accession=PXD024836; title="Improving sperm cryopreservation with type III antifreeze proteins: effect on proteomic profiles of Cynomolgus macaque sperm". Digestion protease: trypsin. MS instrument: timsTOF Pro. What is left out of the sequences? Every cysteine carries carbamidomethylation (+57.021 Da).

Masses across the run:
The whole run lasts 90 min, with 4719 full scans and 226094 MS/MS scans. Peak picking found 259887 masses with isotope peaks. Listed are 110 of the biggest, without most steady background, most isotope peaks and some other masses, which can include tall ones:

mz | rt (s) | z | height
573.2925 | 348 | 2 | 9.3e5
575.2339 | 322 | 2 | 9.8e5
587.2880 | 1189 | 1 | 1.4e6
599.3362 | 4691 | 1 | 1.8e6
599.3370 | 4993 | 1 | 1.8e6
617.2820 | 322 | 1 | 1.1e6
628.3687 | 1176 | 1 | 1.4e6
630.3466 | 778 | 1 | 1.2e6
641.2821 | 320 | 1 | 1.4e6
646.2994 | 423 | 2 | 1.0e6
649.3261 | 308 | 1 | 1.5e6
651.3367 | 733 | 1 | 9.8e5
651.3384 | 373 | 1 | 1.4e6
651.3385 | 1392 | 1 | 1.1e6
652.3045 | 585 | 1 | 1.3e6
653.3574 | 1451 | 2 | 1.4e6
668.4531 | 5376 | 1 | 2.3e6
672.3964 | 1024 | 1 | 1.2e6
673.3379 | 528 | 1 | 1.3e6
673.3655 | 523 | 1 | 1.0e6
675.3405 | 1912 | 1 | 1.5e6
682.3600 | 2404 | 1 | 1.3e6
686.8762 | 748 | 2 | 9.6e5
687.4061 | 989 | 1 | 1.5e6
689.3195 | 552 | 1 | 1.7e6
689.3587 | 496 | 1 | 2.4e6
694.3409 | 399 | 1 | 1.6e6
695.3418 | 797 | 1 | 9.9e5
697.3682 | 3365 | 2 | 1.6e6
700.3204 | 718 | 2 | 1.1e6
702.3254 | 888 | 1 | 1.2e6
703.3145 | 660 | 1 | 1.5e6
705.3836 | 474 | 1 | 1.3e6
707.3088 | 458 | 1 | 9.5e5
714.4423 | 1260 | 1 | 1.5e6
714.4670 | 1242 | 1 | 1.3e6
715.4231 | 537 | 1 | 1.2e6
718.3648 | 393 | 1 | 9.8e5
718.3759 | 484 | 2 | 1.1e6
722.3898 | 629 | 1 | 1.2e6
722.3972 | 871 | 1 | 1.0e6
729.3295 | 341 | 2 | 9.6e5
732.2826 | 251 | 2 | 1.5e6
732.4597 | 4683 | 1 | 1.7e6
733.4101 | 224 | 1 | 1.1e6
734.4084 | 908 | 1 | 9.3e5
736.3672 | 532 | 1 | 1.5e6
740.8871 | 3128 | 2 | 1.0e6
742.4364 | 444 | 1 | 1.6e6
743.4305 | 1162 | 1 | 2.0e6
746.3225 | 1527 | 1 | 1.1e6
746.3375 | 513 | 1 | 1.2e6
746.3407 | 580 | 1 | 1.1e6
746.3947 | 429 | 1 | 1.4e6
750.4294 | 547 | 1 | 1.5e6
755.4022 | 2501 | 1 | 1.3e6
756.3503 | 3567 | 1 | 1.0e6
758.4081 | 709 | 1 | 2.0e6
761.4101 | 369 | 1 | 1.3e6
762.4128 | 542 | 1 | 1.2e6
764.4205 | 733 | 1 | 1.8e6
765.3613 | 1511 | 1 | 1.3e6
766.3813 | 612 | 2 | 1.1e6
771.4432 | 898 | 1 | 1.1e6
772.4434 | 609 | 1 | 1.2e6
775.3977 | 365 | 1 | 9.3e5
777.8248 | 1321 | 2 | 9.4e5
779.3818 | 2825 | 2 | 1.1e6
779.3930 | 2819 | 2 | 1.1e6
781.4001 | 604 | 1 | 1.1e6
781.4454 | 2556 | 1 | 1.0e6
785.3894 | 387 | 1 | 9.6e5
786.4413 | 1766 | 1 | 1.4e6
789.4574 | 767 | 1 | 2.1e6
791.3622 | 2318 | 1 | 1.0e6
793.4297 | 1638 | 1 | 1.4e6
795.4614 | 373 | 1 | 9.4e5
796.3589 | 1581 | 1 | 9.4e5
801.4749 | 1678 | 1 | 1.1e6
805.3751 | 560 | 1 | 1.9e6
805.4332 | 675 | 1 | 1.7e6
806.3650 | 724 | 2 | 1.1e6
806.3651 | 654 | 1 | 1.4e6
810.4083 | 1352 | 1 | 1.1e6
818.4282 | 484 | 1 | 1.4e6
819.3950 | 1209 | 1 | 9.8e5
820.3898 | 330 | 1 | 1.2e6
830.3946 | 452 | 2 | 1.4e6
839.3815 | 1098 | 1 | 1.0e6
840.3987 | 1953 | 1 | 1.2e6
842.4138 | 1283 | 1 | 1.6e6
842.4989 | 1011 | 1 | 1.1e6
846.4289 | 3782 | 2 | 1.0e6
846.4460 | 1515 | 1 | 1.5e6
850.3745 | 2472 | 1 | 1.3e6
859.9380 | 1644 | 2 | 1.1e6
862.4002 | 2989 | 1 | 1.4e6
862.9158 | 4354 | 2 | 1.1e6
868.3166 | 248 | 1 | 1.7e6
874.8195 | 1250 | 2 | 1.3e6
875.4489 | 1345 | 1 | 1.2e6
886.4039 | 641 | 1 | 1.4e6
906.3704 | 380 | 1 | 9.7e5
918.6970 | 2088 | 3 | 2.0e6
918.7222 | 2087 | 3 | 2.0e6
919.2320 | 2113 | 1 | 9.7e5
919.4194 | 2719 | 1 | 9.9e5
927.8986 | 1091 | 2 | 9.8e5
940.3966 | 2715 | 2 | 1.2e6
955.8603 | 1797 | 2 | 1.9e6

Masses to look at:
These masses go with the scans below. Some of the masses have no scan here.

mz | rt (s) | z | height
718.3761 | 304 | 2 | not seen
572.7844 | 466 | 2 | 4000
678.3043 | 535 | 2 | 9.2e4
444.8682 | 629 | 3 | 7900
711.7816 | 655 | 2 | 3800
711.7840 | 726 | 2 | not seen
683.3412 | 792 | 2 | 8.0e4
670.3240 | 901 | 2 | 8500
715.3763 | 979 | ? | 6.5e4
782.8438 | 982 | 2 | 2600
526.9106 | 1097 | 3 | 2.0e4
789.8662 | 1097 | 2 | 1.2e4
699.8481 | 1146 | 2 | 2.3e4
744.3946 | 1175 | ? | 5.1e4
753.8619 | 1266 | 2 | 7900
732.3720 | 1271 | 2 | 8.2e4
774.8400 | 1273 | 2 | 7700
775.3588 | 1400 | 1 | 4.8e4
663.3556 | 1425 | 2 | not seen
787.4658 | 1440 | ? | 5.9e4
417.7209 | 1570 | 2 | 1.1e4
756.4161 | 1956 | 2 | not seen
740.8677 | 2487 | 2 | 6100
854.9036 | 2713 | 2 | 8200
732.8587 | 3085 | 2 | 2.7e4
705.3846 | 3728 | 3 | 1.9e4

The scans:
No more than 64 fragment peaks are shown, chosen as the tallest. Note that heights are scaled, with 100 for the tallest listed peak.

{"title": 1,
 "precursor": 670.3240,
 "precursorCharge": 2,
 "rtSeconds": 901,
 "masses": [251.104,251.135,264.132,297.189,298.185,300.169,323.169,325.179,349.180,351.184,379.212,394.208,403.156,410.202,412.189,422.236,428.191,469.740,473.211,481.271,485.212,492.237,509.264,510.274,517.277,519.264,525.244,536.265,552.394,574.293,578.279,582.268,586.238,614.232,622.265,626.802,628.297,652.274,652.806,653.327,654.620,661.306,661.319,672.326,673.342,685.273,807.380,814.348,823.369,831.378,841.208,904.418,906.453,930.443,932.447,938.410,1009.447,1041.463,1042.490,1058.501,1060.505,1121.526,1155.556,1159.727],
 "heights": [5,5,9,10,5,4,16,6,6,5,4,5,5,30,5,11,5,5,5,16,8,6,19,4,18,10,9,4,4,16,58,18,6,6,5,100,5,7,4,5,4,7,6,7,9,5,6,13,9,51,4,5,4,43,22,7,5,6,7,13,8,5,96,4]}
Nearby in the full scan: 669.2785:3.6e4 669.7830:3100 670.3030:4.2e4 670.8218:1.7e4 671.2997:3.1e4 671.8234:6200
Proposed peptide: SPPQVCPGPAMAK (confidence 0.99)
Fragment assignments:
b3-H2O	264.132
internal PPQ	323.169
y3	349.180
b4	410.202
internal PPQV	422.236
a5	481.271
internal PQVC	485.212
b5-NH3	492.237
b5	509.264
y5	517.277
internal PGPAMA	525.244
y6	574.293
y11²⁺	578.279
internal PPQVC	582.268
y12²⁺	626.802
b6-NH3	652.274
parent-H2O²⁺	661.319
y8-NH3	814.348
b8	823.369
y8	831.378
y9	930.443
y10-NH3	1041.463
y10	1058.501
y11	1155.556

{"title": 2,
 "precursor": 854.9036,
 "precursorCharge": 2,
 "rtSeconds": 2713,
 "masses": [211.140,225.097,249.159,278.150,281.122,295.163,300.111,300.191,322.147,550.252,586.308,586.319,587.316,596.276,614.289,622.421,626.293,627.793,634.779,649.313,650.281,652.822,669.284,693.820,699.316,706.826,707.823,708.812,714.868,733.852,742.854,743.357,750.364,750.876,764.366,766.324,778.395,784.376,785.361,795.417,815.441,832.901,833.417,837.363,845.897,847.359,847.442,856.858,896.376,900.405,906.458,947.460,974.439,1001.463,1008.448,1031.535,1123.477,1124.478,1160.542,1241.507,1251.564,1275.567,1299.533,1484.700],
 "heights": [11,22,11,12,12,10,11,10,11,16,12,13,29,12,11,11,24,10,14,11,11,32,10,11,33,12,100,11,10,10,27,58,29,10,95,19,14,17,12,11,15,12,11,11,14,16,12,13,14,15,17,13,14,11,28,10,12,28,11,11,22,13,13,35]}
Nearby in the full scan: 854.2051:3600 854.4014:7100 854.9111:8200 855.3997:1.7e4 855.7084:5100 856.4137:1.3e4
Proposed peptide: SHPLDESEIDKYLY (confidence 0.99)
Fragment assignments:
internal PL	211.140
b2	225.097
y2	295.163
b3	322.147
b5	550.252
y4	586.319
b11²⁺	626.293
b12-NH3²⁺	699.316
b12²⁺	707.823
y12-H2O²⁺	733.852
y12²⁺	742.854
b13²⁺	764.366
b7	766.324
parent-H2O²⁺	845.897
b9	1008.448
b10	1123.477
b11	1251.564
y12	1484.700

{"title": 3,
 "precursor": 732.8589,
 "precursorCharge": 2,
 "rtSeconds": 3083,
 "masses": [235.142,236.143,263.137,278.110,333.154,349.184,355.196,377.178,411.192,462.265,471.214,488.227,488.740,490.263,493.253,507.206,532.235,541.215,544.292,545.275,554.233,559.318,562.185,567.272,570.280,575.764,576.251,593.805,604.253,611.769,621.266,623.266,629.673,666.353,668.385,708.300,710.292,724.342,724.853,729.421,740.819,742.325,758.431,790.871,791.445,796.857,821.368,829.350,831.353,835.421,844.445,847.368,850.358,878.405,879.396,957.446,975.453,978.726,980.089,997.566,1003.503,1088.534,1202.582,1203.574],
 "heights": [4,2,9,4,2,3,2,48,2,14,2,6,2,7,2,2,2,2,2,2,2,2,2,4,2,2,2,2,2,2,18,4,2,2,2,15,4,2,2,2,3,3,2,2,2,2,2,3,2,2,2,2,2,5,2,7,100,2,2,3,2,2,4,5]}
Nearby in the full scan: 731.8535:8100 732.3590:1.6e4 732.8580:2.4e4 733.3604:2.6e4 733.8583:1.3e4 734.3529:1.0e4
Proposed peptide: VYNIPGISPDMMK (confidence 0.99)
Fragment assignments:
a2	235.142
b2	263.137
internal YN	278.110
a3	349.184
internal PGIS	355.196
b3	377.178
y7²⁺	411.192
a4	462.265
y9²⁺	488.227
b4	490.263
internal PGISPD	567.272
b5-NH3	570.280
y5	621.266
y6	708.300
parent-NH3²⁺	724.342
y7	821.368
b8	844.445
y8	878.405
y9-H2O	957.446
y9	975.453
y10	1088.534
y11	1202.582

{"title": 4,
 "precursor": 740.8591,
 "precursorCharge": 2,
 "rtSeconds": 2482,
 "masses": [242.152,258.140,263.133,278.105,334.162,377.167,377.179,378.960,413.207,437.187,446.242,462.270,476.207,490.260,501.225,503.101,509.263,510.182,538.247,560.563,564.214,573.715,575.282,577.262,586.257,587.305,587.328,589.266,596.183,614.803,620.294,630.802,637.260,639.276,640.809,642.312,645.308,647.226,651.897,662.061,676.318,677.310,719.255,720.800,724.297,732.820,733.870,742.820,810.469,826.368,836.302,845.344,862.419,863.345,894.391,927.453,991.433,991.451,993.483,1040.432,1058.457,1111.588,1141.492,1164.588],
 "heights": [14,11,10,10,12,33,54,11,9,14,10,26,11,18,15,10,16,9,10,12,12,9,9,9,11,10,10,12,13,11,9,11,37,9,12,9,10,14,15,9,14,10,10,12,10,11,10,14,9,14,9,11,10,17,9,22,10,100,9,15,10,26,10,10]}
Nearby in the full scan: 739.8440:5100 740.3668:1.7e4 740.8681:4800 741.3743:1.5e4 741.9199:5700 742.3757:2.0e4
Proposed peptide: VYNIPGISPDM[Oxidation]MK (confidence 0.45) or VYNIPGISPDMM[Oxidation]K (confidence 0.40)
Positional isomers that this scan does not fully resolve.
Fragment assignments (top candidate):
b2	263.133
b3	377.179
a4	462.270
b4	490.260
b5	587.328
y5	637.260
y6	724.297
y8	894.391
y9-CH4SO	927.453
y9	991.451

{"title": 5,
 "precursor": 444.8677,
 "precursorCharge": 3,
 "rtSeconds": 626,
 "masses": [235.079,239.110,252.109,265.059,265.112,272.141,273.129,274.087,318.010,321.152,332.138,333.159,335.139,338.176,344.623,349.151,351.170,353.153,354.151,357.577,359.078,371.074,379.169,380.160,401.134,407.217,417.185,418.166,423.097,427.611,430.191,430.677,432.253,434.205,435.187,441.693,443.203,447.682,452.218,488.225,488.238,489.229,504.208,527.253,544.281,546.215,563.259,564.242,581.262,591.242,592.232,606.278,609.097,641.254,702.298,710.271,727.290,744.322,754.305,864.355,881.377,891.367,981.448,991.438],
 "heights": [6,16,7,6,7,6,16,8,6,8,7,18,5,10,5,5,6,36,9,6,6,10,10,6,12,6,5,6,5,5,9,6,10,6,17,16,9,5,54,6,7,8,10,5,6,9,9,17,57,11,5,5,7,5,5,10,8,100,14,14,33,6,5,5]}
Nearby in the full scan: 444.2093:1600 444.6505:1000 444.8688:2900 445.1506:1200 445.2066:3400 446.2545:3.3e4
Proposed peptide: THNVHYENYR (confidence 0.99)
Fragment assignments:
b2	239.110
y2-NH3	321.152
b3-H2O	335.139
y2	338.176
internal HNV	351.170
b3	353.153
b4-H2O	434.205
b4-NH3	435.187
b4	452.218
y4	581.262
y5-NH3	727.290
y5	744.322
b7-NH3	864.355
b7	881.377

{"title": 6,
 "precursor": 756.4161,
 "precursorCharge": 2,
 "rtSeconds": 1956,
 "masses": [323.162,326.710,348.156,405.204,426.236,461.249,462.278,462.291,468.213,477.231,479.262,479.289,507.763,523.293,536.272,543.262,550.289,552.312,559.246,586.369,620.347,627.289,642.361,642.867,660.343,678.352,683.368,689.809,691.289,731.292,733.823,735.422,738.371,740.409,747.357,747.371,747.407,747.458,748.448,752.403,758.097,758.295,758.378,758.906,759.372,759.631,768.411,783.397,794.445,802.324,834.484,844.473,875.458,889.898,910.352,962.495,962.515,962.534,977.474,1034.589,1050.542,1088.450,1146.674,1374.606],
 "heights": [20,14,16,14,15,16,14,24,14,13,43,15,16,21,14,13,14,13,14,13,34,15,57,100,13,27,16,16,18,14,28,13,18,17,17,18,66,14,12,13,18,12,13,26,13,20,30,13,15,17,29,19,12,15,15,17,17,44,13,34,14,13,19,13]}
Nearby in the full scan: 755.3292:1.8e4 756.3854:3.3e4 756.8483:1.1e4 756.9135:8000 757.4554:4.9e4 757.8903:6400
Proposed peptide: EVHLAQLTSATLTK (confidence 0.99)
Fragment assignments:
b4-H2O	461.249
y4	462.291
b4	479.262
b5	550.289
y6	620.347
y12²⁺	642.361
b6-H2O	660.343
b6	678.352
b13²⁺	683.368
parent-H2O²⁺	747.407
y8	834.484
b8-NH3	875.458
b9-NH3	962.495
y9	962.534
b10	1050.542
y11	1146.674

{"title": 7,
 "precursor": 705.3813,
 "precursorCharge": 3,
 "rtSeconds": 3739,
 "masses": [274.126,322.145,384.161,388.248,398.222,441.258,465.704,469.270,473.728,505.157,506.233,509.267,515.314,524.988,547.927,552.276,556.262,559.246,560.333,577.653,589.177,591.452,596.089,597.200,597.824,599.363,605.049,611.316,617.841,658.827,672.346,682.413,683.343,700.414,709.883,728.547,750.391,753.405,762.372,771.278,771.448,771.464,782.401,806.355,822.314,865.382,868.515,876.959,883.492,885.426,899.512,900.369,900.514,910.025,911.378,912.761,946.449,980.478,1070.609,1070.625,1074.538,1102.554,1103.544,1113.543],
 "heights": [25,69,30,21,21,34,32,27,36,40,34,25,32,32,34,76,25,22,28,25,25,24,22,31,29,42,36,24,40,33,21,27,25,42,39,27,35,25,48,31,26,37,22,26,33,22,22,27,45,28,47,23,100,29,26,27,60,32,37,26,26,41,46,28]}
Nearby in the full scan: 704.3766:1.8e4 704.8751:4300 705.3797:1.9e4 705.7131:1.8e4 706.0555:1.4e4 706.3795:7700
Proposed peptide: SPHLPGLEDVGIQATPLELK (confidence 0.90)
Fragment assignments:
b3	322.145
y8-H2O²⁺	441.258
b9²⁺	473.728
y5	599.363
b13²⁺	672.346
y6-H2O	682.413
y6	700.414
y7	771.464
y8	899.512
b9	946.449
b11	1102.554

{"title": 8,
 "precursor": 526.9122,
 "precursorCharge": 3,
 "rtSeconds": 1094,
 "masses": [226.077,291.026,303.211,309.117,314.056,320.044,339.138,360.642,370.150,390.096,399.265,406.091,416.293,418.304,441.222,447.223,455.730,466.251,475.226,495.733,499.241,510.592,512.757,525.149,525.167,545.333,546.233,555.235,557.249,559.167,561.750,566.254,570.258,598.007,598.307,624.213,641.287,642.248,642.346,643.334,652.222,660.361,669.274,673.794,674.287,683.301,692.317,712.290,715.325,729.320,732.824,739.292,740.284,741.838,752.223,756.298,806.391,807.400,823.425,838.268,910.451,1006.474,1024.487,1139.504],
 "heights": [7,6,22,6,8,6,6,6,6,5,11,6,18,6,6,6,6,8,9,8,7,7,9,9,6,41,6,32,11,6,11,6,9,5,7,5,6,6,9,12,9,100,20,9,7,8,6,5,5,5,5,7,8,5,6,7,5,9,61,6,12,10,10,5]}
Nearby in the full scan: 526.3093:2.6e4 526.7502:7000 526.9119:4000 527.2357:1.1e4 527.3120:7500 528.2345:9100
Proposed peptide: PVENDNSYDELKR (confidence 0.99)
Fragment assignments:
y2	303.211
y3-NH3	399.265
y3	416.293
y7-NH3²⁺	447.223
y7²⁺	455.730
y8²⁺	512.757
y4	545.333
b5	555.235
y9-NH3²⁺	561.750
y9²⁺	570.258
y5-H2O	642.346
y5-NH3	643.334
y5	660.361
b6	669.274
y12-NH3²⁺	732.824
y6-NH3	806.391
y6	823.425
y7	910.451
y8-H2O	1006.474
y8	1024.487

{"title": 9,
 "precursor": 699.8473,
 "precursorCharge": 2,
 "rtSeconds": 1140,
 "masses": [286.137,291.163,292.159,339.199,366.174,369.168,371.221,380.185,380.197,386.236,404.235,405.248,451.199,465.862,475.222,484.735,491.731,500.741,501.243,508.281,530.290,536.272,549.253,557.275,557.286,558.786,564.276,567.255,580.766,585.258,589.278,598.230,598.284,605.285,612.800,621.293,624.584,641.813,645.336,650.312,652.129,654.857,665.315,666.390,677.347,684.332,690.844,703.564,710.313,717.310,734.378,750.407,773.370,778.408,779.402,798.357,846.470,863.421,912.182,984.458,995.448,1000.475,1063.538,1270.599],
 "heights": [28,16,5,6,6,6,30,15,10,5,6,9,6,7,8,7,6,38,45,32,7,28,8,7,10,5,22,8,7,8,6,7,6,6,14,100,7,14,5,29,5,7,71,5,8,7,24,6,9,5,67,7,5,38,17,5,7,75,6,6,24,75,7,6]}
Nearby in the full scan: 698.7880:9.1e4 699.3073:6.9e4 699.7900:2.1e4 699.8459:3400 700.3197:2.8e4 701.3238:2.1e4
Proposed peptide: VGEIHEIGCLSGK (confidence 0.99)
Fragment assignments:
b3	286.137
y3	291.163
internal EIH	380.185
y4-H2O	386.236
y9-H2O²⁺	491.731
y9²⁺	500.741
y9²⁺ M+1	501.243
a5	508.281
b5	536.272
y10²⁺	557.286
y5	564.276
b11-H2O²⁺	589.278
b11²⁺	598.284
y11-H2O²⁺	612.800
y6	621.293
y12²⁺	650.312
b6	665.315
parent-H2O²⁺	690.844
y7	734.378
a7	750.407
b7	778.408
y8	863.421
b9	995.448
y9	1000.475

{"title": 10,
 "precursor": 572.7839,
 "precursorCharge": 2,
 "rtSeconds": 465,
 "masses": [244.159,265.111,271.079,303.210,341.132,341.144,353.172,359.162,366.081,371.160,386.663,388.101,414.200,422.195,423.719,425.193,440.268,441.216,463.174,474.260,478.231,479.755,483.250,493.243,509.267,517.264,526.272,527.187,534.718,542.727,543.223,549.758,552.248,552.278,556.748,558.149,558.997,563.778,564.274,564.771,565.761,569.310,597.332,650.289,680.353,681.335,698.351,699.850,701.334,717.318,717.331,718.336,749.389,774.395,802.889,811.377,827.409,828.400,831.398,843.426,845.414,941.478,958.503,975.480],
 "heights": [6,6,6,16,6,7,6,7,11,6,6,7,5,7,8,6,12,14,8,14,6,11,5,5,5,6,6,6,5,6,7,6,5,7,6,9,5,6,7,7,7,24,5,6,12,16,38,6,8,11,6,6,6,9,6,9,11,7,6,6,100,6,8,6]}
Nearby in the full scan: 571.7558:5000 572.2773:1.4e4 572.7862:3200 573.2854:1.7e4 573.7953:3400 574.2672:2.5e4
Proposed peptide: GEIFEEHRK (confidence 0.99)
Fragment assignments:
y2	303.210
y3	440.268
y7²⁺	479.755
internal EEHR	552.248
y4-NH3	552.278
parent-H2O²⁺	563.778
parent-NH3²⁺	564.274
parent-NH3²⁺ M+1	564.771
y4	569.310
y5-NH3	681.335
y5	698.351
y6-H2O	827.409
y6-NH3	828.400
y6	845.414
y7-NH3	941.478
y7	958.503

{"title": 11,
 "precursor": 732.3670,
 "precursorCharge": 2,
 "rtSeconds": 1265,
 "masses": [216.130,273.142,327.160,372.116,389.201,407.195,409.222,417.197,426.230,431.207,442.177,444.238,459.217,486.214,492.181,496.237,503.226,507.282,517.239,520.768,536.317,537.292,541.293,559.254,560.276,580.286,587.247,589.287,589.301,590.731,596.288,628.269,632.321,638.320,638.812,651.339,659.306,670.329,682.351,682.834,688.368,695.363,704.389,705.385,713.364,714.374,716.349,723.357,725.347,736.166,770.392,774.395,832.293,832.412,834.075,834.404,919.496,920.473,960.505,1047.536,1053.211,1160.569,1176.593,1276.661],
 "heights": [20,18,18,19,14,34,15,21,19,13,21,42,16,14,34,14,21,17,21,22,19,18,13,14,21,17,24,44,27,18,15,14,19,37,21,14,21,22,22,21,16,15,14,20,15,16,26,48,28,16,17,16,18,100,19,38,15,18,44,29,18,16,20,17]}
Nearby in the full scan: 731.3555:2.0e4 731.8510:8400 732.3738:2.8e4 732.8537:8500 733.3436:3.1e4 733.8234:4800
Proposed peptide: TSVESKVPTQMEK (confidence 0.85)
Fragment assignments:
a4	389.201
y3	407.195
b4	417.197
internal VPTQ	426.230
b5-H2O	486.214
y4-H2O	517.239
b10-NH3²⁺	520.768
y10-NH3²⁺	580.286
internal PTQME	587.247
b6	632.321
y11²⁺	638.320
b12²⁺	659.306
b7-NH3	714.374
parent-H2O²⁺	723.357
y7	832.412
y8	960.505
y9	1047.536
y10	1176.593

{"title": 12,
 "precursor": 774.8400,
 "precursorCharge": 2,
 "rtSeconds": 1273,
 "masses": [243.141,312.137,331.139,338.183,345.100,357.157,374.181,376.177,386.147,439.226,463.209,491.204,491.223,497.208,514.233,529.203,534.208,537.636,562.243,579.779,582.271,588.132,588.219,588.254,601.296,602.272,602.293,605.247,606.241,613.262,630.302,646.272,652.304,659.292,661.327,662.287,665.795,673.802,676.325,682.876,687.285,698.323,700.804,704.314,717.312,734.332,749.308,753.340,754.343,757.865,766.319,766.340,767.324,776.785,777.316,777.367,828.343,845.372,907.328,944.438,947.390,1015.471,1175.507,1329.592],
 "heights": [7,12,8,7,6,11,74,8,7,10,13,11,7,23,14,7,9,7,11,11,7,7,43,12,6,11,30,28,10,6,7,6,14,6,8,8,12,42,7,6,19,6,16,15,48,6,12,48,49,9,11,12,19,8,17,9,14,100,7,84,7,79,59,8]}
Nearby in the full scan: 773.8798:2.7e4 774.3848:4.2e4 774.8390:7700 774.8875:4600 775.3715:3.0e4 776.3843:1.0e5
Proposed peptide: MAK[Carbamyl]CAVQDYTYR (confidence 0.85)
Fragment assignments:
internal AK[Carbamyl]	243.141
internal CAV	331.139
y2	338.183
b3-NH3	357.157
b3	374.181
y3	439.226
b4	534.208
b5-NH3	588.219
y9²⁺	588.254
y4	602.293
b5	605.247
y10²⁺	673.802
b6-NH3	687.285
y11-NH3²⁺	700.804
b6	704.314
y5	717.312
parent-NH3²⁺	766.319
y6-NH3	828.343
y6	845.372
y7	944.438
b8	947.390
y8	1015.471
y9	1175.507

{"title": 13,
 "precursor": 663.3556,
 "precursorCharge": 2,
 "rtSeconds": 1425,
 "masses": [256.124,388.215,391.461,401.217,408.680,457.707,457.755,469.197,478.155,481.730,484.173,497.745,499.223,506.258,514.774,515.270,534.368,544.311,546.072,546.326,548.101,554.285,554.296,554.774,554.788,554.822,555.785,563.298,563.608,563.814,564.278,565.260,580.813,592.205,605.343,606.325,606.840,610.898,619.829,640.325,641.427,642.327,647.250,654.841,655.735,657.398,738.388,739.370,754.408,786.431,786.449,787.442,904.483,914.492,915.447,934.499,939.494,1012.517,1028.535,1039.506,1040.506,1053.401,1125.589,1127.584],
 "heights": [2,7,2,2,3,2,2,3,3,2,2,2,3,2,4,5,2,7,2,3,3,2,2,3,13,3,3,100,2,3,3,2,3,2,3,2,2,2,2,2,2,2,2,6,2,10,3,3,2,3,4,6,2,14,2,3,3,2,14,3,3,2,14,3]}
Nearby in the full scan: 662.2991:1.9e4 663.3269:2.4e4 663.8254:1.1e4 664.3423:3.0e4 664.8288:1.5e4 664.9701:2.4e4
Proposed peptide: SLPNQELRPGSK (confidence 0.99)
Fragment assignments:
y4	388.215
y8²⁺	457.755
internal PNQE	469.197
y9-NH3²⁺	506.258
y9²⁺	514.774
y5	544.311
y10-H2O²⁺	554.296
y10-NH3²⁺	554.788
y10²⁺	563.298
parent-NH3²⁺	654.841
y6	657.398
y7	786.449
y8	914.492
y9	1028.535
y10	1125.589

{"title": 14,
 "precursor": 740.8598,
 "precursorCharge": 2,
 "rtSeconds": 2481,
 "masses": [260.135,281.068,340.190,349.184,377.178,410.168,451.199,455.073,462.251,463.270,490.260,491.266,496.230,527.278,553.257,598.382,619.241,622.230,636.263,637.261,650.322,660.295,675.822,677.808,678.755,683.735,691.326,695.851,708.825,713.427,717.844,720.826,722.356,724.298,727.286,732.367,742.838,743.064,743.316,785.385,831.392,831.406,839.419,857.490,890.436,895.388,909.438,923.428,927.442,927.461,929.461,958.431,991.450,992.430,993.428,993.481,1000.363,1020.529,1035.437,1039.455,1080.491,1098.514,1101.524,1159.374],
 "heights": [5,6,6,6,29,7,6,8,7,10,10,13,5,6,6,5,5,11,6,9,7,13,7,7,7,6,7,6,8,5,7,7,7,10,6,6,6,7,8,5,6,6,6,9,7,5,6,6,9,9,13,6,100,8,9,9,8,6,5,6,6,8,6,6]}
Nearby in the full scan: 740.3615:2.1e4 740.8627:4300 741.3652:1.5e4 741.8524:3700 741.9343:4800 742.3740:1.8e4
Proposed peptide: VYNIPGISPDM[Oxidation]MK (confidence 0.45) or VYNIPGISPDMM[Oxidation]K (confidence 0.40)
Positional isomers that this scan does not fully resolve.
Fragment assignments (top candidate):
a3	349.184
b3	377.178
b4	490.260
y9²⁺	496.230
y5-H2O	619.241
y5	637.261
y6-CH4SO	660.295
y12²⁺	691.326
y6	724.298
y9	991.450

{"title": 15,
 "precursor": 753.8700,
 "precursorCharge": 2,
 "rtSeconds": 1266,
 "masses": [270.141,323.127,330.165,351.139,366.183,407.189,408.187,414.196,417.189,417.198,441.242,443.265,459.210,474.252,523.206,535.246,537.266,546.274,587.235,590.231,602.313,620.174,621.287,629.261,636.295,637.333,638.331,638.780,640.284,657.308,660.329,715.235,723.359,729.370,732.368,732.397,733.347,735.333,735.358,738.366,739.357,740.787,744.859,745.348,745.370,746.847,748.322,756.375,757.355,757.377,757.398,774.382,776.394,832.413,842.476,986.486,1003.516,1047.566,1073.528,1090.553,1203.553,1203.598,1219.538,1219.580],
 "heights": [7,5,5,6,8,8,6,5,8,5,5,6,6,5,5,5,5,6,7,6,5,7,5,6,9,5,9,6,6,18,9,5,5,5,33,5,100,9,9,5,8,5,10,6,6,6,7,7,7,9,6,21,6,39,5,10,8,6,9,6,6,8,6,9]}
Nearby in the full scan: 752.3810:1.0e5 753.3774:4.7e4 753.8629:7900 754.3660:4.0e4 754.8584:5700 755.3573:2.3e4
Relative to scan 11, this peptide measures about 43.01 Da heavier. The peaks in common include that scan's b4, y3 and y7. Moved by the same mass: that scan's y8 to 1003.516, y9 to 1090.553, y10 to 1219.580.
Proposed peptide: TSVESK[Carbamyl]VPTQMEK (confidence 0.90)
Fragment assignments:
b3-H2O	270.141
y3	407.189
b4	417.198
y4	535.246
y9-NH3²⁺	537.266
y5	636.295
b6-H2O	657.308
y6	733.347
parent-H2O²⁺	744.859
parent-NH3²⁺	745.370
b7-H2O	756.375
b7-NH3	757.377
b7	774.382
y7	832.413
y8-NH3	986.486
y8	1003.516
y9-NH3	1073.528
y9	1090.553
y10	1219.580

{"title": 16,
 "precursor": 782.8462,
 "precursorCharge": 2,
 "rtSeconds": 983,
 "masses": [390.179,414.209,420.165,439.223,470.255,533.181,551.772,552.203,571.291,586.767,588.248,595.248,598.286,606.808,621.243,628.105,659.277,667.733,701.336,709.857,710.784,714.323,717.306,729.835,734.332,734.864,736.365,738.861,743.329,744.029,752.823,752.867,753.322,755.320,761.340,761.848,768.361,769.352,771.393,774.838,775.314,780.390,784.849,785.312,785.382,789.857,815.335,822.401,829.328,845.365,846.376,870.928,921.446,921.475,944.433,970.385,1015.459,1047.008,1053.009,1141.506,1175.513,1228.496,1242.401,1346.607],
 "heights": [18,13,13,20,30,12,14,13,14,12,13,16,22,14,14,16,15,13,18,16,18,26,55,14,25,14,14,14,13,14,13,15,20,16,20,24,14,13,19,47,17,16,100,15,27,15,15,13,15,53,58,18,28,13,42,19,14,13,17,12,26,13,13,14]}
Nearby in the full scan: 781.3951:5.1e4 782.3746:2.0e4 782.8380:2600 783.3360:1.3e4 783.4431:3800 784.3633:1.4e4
Relative to scan 12, the neutral mass is about 16.01 Da heavier. The peaks in common include that scan's y3, y5, y6, y7, y8, y9 and y9²⁺.
Proposed peptide: M[Oxidation]AK[Carbamyl]CAVQDYTYR (confidence 0.90)
Fragment assignments:
b3	390.179
y3	439.223
b4-NH3	533.181
y9²⁺	588.248
b5	621.243
y5	717.306
y6	845.365
y7	944.433
y8	1015.459
y9	1175.513
y10	1346.607

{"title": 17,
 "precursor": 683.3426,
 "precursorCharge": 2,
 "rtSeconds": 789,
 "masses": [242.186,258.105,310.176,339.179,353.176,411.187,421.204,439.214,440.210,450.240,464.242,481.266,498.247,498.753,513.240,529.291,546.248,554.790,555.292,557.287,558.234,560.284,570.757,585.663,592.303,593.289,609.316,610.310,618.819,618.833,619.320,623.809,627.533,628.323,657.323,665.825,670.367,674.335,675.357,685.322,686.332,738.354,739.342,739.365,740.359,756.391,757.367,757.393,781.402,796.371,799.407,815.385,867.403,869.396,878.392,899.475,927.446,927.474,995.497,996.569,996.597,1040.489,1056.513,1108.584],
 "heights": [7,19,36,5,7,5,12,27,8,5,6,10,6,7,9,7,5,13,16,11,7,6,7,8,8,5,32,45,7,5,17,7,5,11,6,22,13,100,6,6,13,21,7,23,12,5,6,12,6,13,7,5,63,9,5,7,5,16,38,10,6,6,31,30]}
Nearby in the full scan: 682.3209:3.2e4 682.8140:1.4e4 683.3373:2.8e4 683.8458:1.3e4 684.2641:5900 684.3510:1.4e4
Proposed peptide: EQLKEEGIEYK (confidence 0.99)
Fragment assignments:
internal LK	242.186
b2	258.105
y2	310.176
b3-H2O	353.176
y3-H2O	421.204
y3	439.214
b8²⁺	464.242
b4-H2O	481.266
y8²⁺	498.247
y8²⁺ M+1	498.753
y9²⁺	554.790
y9²⁺ M+1	555.292
y5-NH3	592.303
y5	609.316
b5-H2O	610.310
y10²⁺	618.833
b5	628.323
parent-H2O²⁺	674.335
y6	738.354
b6-H2O	739.365
b6-NH3	740.359
b6	757.367
b7-H2O	796.371
y7	867.403
a8	899.475
b8	927.474
y8	995.497
b9	1056.513
y9	1108.584

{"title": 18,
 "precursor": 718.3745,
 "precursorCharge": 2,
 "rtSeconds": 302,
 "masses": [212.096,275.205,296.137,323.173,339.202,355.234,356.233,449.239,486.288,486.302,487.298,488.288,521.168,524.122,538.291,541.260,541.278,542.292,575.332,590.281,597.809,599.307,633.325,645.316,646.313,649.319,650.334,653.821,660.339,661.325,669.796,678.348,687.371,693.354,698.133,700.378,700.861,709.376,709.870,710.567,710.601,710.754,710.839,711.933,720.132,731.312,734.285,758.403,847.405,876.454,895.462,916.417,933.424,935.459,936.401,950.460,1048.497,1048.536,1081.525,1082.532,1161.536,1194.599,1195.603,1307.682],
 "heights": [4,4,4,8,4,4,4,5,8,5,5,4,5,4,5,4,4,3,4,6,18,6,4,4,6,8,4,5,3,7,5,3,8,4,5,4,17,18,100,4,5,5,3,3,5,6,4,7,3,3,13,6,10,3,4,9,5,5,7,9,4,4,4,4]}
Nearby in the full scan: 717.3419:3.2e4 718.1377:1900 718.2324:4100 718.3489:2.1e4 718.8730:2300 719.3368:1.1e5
Proposed peptide: QLLADHANSPNKK (confidence 0.99)
Fragment assignments:
y2	275.205
b3	355.234
y4	486.302
y10²⁺	541.278
y11²⁺	597.809
b12²⁺	645.316
b6-H2O	660.339
b6-NH3	661.325
b6	678.348
y6	687.371
parent-H2O²⁺	709.376
parent-NH3²⁺	709.870
y7	758.403
y8	895.462
b9-NH3	933.424
b9	950.460
y10	1081.525
b11	1161.536
y11	1194.599
y11 M+1	1195.603
y12	1307.682

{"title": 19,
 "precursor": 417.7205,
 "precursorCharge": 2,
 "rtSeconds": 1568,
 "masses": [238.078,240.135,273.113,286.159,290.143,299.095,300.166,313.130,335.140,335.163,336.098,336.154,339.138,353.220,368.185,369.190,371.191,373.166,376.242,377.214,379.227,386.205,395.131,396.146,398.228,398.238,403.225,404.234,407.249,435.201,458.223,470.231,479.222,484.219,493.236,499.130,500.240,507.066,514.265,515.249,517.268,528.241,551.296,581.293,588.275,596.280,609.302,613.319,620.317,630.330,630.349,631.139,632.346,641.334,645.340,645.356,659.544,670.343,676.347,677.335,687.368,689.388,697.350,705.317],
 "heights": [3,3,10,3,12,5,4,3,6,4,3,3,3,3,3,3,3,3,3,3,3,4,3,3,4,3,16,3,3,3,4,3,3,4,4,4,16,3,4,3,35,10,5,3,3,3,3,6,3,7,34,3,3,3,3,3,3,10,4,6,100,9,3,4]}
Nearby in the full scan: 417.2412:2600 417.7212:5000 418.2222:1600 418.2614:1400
Proposed peptide: FGLNIDR (confidence 0.95)
Fragment assignments:
y2-NH3	273.113
y2	290.143
b3-H2O	300.166
internal GLNI	398.238
y3	403.225
y4-NH3	500.240
y4	517.268
y5-NH3	613.319
y5	630.349
y6-NH3	670.343
y6	687.368

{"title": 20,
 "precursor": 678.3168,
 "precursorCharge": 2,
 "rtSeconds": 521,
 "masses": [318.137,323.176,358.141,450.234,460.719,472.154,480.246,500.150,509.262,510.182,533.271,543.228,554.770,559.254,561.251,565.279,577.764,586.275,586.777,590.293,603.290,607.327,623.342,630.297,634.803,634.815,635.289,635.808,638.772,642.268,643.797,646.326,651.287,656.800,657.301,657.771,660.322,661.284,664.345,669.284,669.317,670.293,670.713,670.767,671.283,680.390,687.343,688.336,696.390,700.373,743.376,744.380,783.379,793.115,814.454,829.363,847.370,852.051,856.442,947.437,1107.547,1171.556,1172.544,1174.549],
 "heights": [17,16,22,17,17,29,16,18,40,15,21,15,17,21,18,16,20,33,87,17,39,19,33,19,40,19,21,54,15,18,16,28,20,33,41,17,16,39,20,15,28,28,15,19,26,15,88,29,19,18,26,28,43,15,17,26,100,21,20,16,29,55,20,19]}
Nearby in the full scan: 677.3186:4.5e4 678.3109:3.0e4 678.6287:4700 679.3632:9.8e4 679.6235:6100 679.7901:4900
Relative to scan 1, this peptide measures about 15.99 Da heavier. The peaks in common include that scan's b5. Shifted by that mass, divided by the ion's charge: that scan's y5 to 533.271, y6 to 590.293, y8 to 847.370, y11 to 1171.556, y11²⁺ to 586.275.
Proposed peptide: SPPQVCPGPAM[Oxidation]AK (confidence 0.99)
Fragment assignments:
b5	509.262
y5	533.271
y11-NH3²⁺	577.764
y11²⁺	586.275
y6	590.293
y7-CH4SO	623.342
y12²⁺	634.815
parent-CH4SO²⁺	646.326
b6-H2O	651.287
b6	669.284
parent-H2O²⁺	669.317
y7	687.343
y8-CH4SO	783.379
y8	847.370
y11-CH4SO	1107.547
y11	1171.556

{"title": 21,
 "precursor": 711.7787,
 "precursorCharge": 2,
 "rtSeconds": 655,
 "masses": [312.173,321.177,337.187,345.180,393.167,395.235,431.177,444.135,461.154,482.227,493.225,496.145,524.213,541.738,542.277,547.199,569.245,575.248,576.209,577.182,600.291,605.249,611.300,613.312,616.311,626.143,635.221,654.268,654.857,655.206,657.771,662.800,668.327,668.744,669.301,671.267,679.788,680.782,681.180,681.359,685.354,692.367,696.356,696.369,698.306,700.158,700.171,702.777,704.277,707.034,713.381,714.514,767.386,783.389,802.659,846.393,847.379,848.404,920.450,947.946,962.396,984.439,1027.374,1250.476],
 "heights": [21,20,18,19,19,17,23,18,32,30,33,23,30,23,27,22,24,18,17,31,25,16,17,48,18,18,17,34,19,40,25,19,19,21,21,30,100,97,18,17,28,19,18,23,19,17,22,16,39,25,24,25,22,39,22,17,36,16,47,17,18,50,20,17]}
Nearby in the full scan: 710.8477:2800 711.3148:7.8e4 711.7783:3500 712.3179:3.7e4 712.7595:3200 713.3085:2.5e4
Proposed peptide: DYCHSM[Oxidation]GIMHR (confidence 0.70)
Fragment assignments:
y2	312.173
b9-H2O²⁺	547.199
y5	613.312
y10²⁺	654.268
y6-CH4SO	696.356
parent-H2O²⁺	702.777
y7	847.379
y8	984.439

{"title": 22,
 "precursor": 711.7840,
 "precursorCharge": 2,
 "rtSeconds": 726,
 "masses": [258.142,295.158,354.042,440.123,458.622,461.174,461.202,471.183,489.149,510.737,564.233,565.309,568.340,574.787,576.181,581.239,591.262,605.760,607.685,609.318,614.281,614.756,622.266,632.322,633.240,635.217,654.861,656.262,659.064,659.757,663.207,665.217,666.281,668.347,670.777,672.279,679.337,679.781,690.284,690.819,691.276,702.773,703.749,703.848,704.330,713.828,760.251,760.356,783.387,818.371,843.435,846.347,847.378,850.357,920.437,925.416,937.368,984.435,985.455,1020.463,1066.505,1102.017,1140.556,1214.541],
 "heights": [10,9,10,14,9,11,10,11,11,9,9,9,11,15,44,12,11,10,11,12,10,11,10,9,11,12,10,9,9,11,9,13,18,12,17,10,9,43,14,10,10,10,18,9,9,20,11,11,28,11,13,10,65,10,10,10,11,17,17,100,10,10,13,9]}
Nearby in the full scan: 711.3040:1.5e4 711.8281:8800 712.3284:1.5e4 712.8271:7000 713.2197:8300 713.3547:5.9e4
Proposed peptide: DYCHSMGIM[Oxidation]HR (confidence 0.25) or DYCHSM[Oxidation]GIMHR (confidence 0.15)
Positional isomers that this scan does not fully resolve.
Fragment assignments (top candidate):
y5-CH4SO	565.309
b4	576.181
a5	635.217
b5	663.207
parent-CH4SO²⁺	679.781
parent-H2O²⁺	702.773
y6	760.356
y7	847.378
y8-CH4SO	920.437
y8	984.435

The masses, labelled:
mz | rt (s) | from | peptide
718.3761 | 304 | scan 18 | QLLADHANSPNKK
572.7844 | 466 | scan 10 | GEIFEEHRK
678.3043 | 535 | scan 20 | SPPQVCPGPAM[Oxidation]AK
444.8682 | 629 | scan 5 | THNVHYENYR
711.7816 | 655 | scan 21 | DYCHSM[Oxidation]GIMHR (uncertain)
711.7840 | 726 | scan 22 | DYCHSMGIM[Oxidation]HR (only a guess)
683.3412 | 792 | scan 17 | EQLKEEGIEYK
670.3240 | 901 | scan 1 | SPPQVCPGPAMAK
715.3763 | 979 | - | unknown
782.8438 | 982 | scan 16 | M[Oxidation]AK[Carbamyl]CAVQDYTYR
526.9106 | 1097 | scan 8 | PVENDNSYDELKR
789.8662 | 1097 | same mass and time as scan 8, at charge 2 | PVENDNSYDELKR
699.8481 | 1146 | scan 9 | VGEIHEIGCLSGK
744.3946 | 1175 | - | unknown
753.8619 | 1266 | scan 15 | TSVESK[Carbamyl]VPTQMEK
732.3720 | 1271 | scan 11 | TSVESKVPTQMEK
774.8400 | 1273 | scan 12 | MAK[Carbamyl]CAVQDYTYR
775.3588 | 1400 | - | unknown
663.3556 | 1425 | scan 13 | SLPNQELRPGSK
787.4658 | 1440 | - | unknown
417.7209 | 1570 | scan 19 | FGLNIDR
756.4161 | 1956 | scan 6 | EVHLAQLTSATLTK
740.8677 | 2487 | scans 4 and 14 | VYNIPGISPDM[Oxidation]MK (site uncertain)
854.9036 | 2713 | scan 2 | SHPLDESEIDKYLY
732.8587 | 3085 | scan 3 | VYNIPGISPDMMK
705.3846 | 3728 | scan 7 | SPHLPGLEDVGIQATPLELK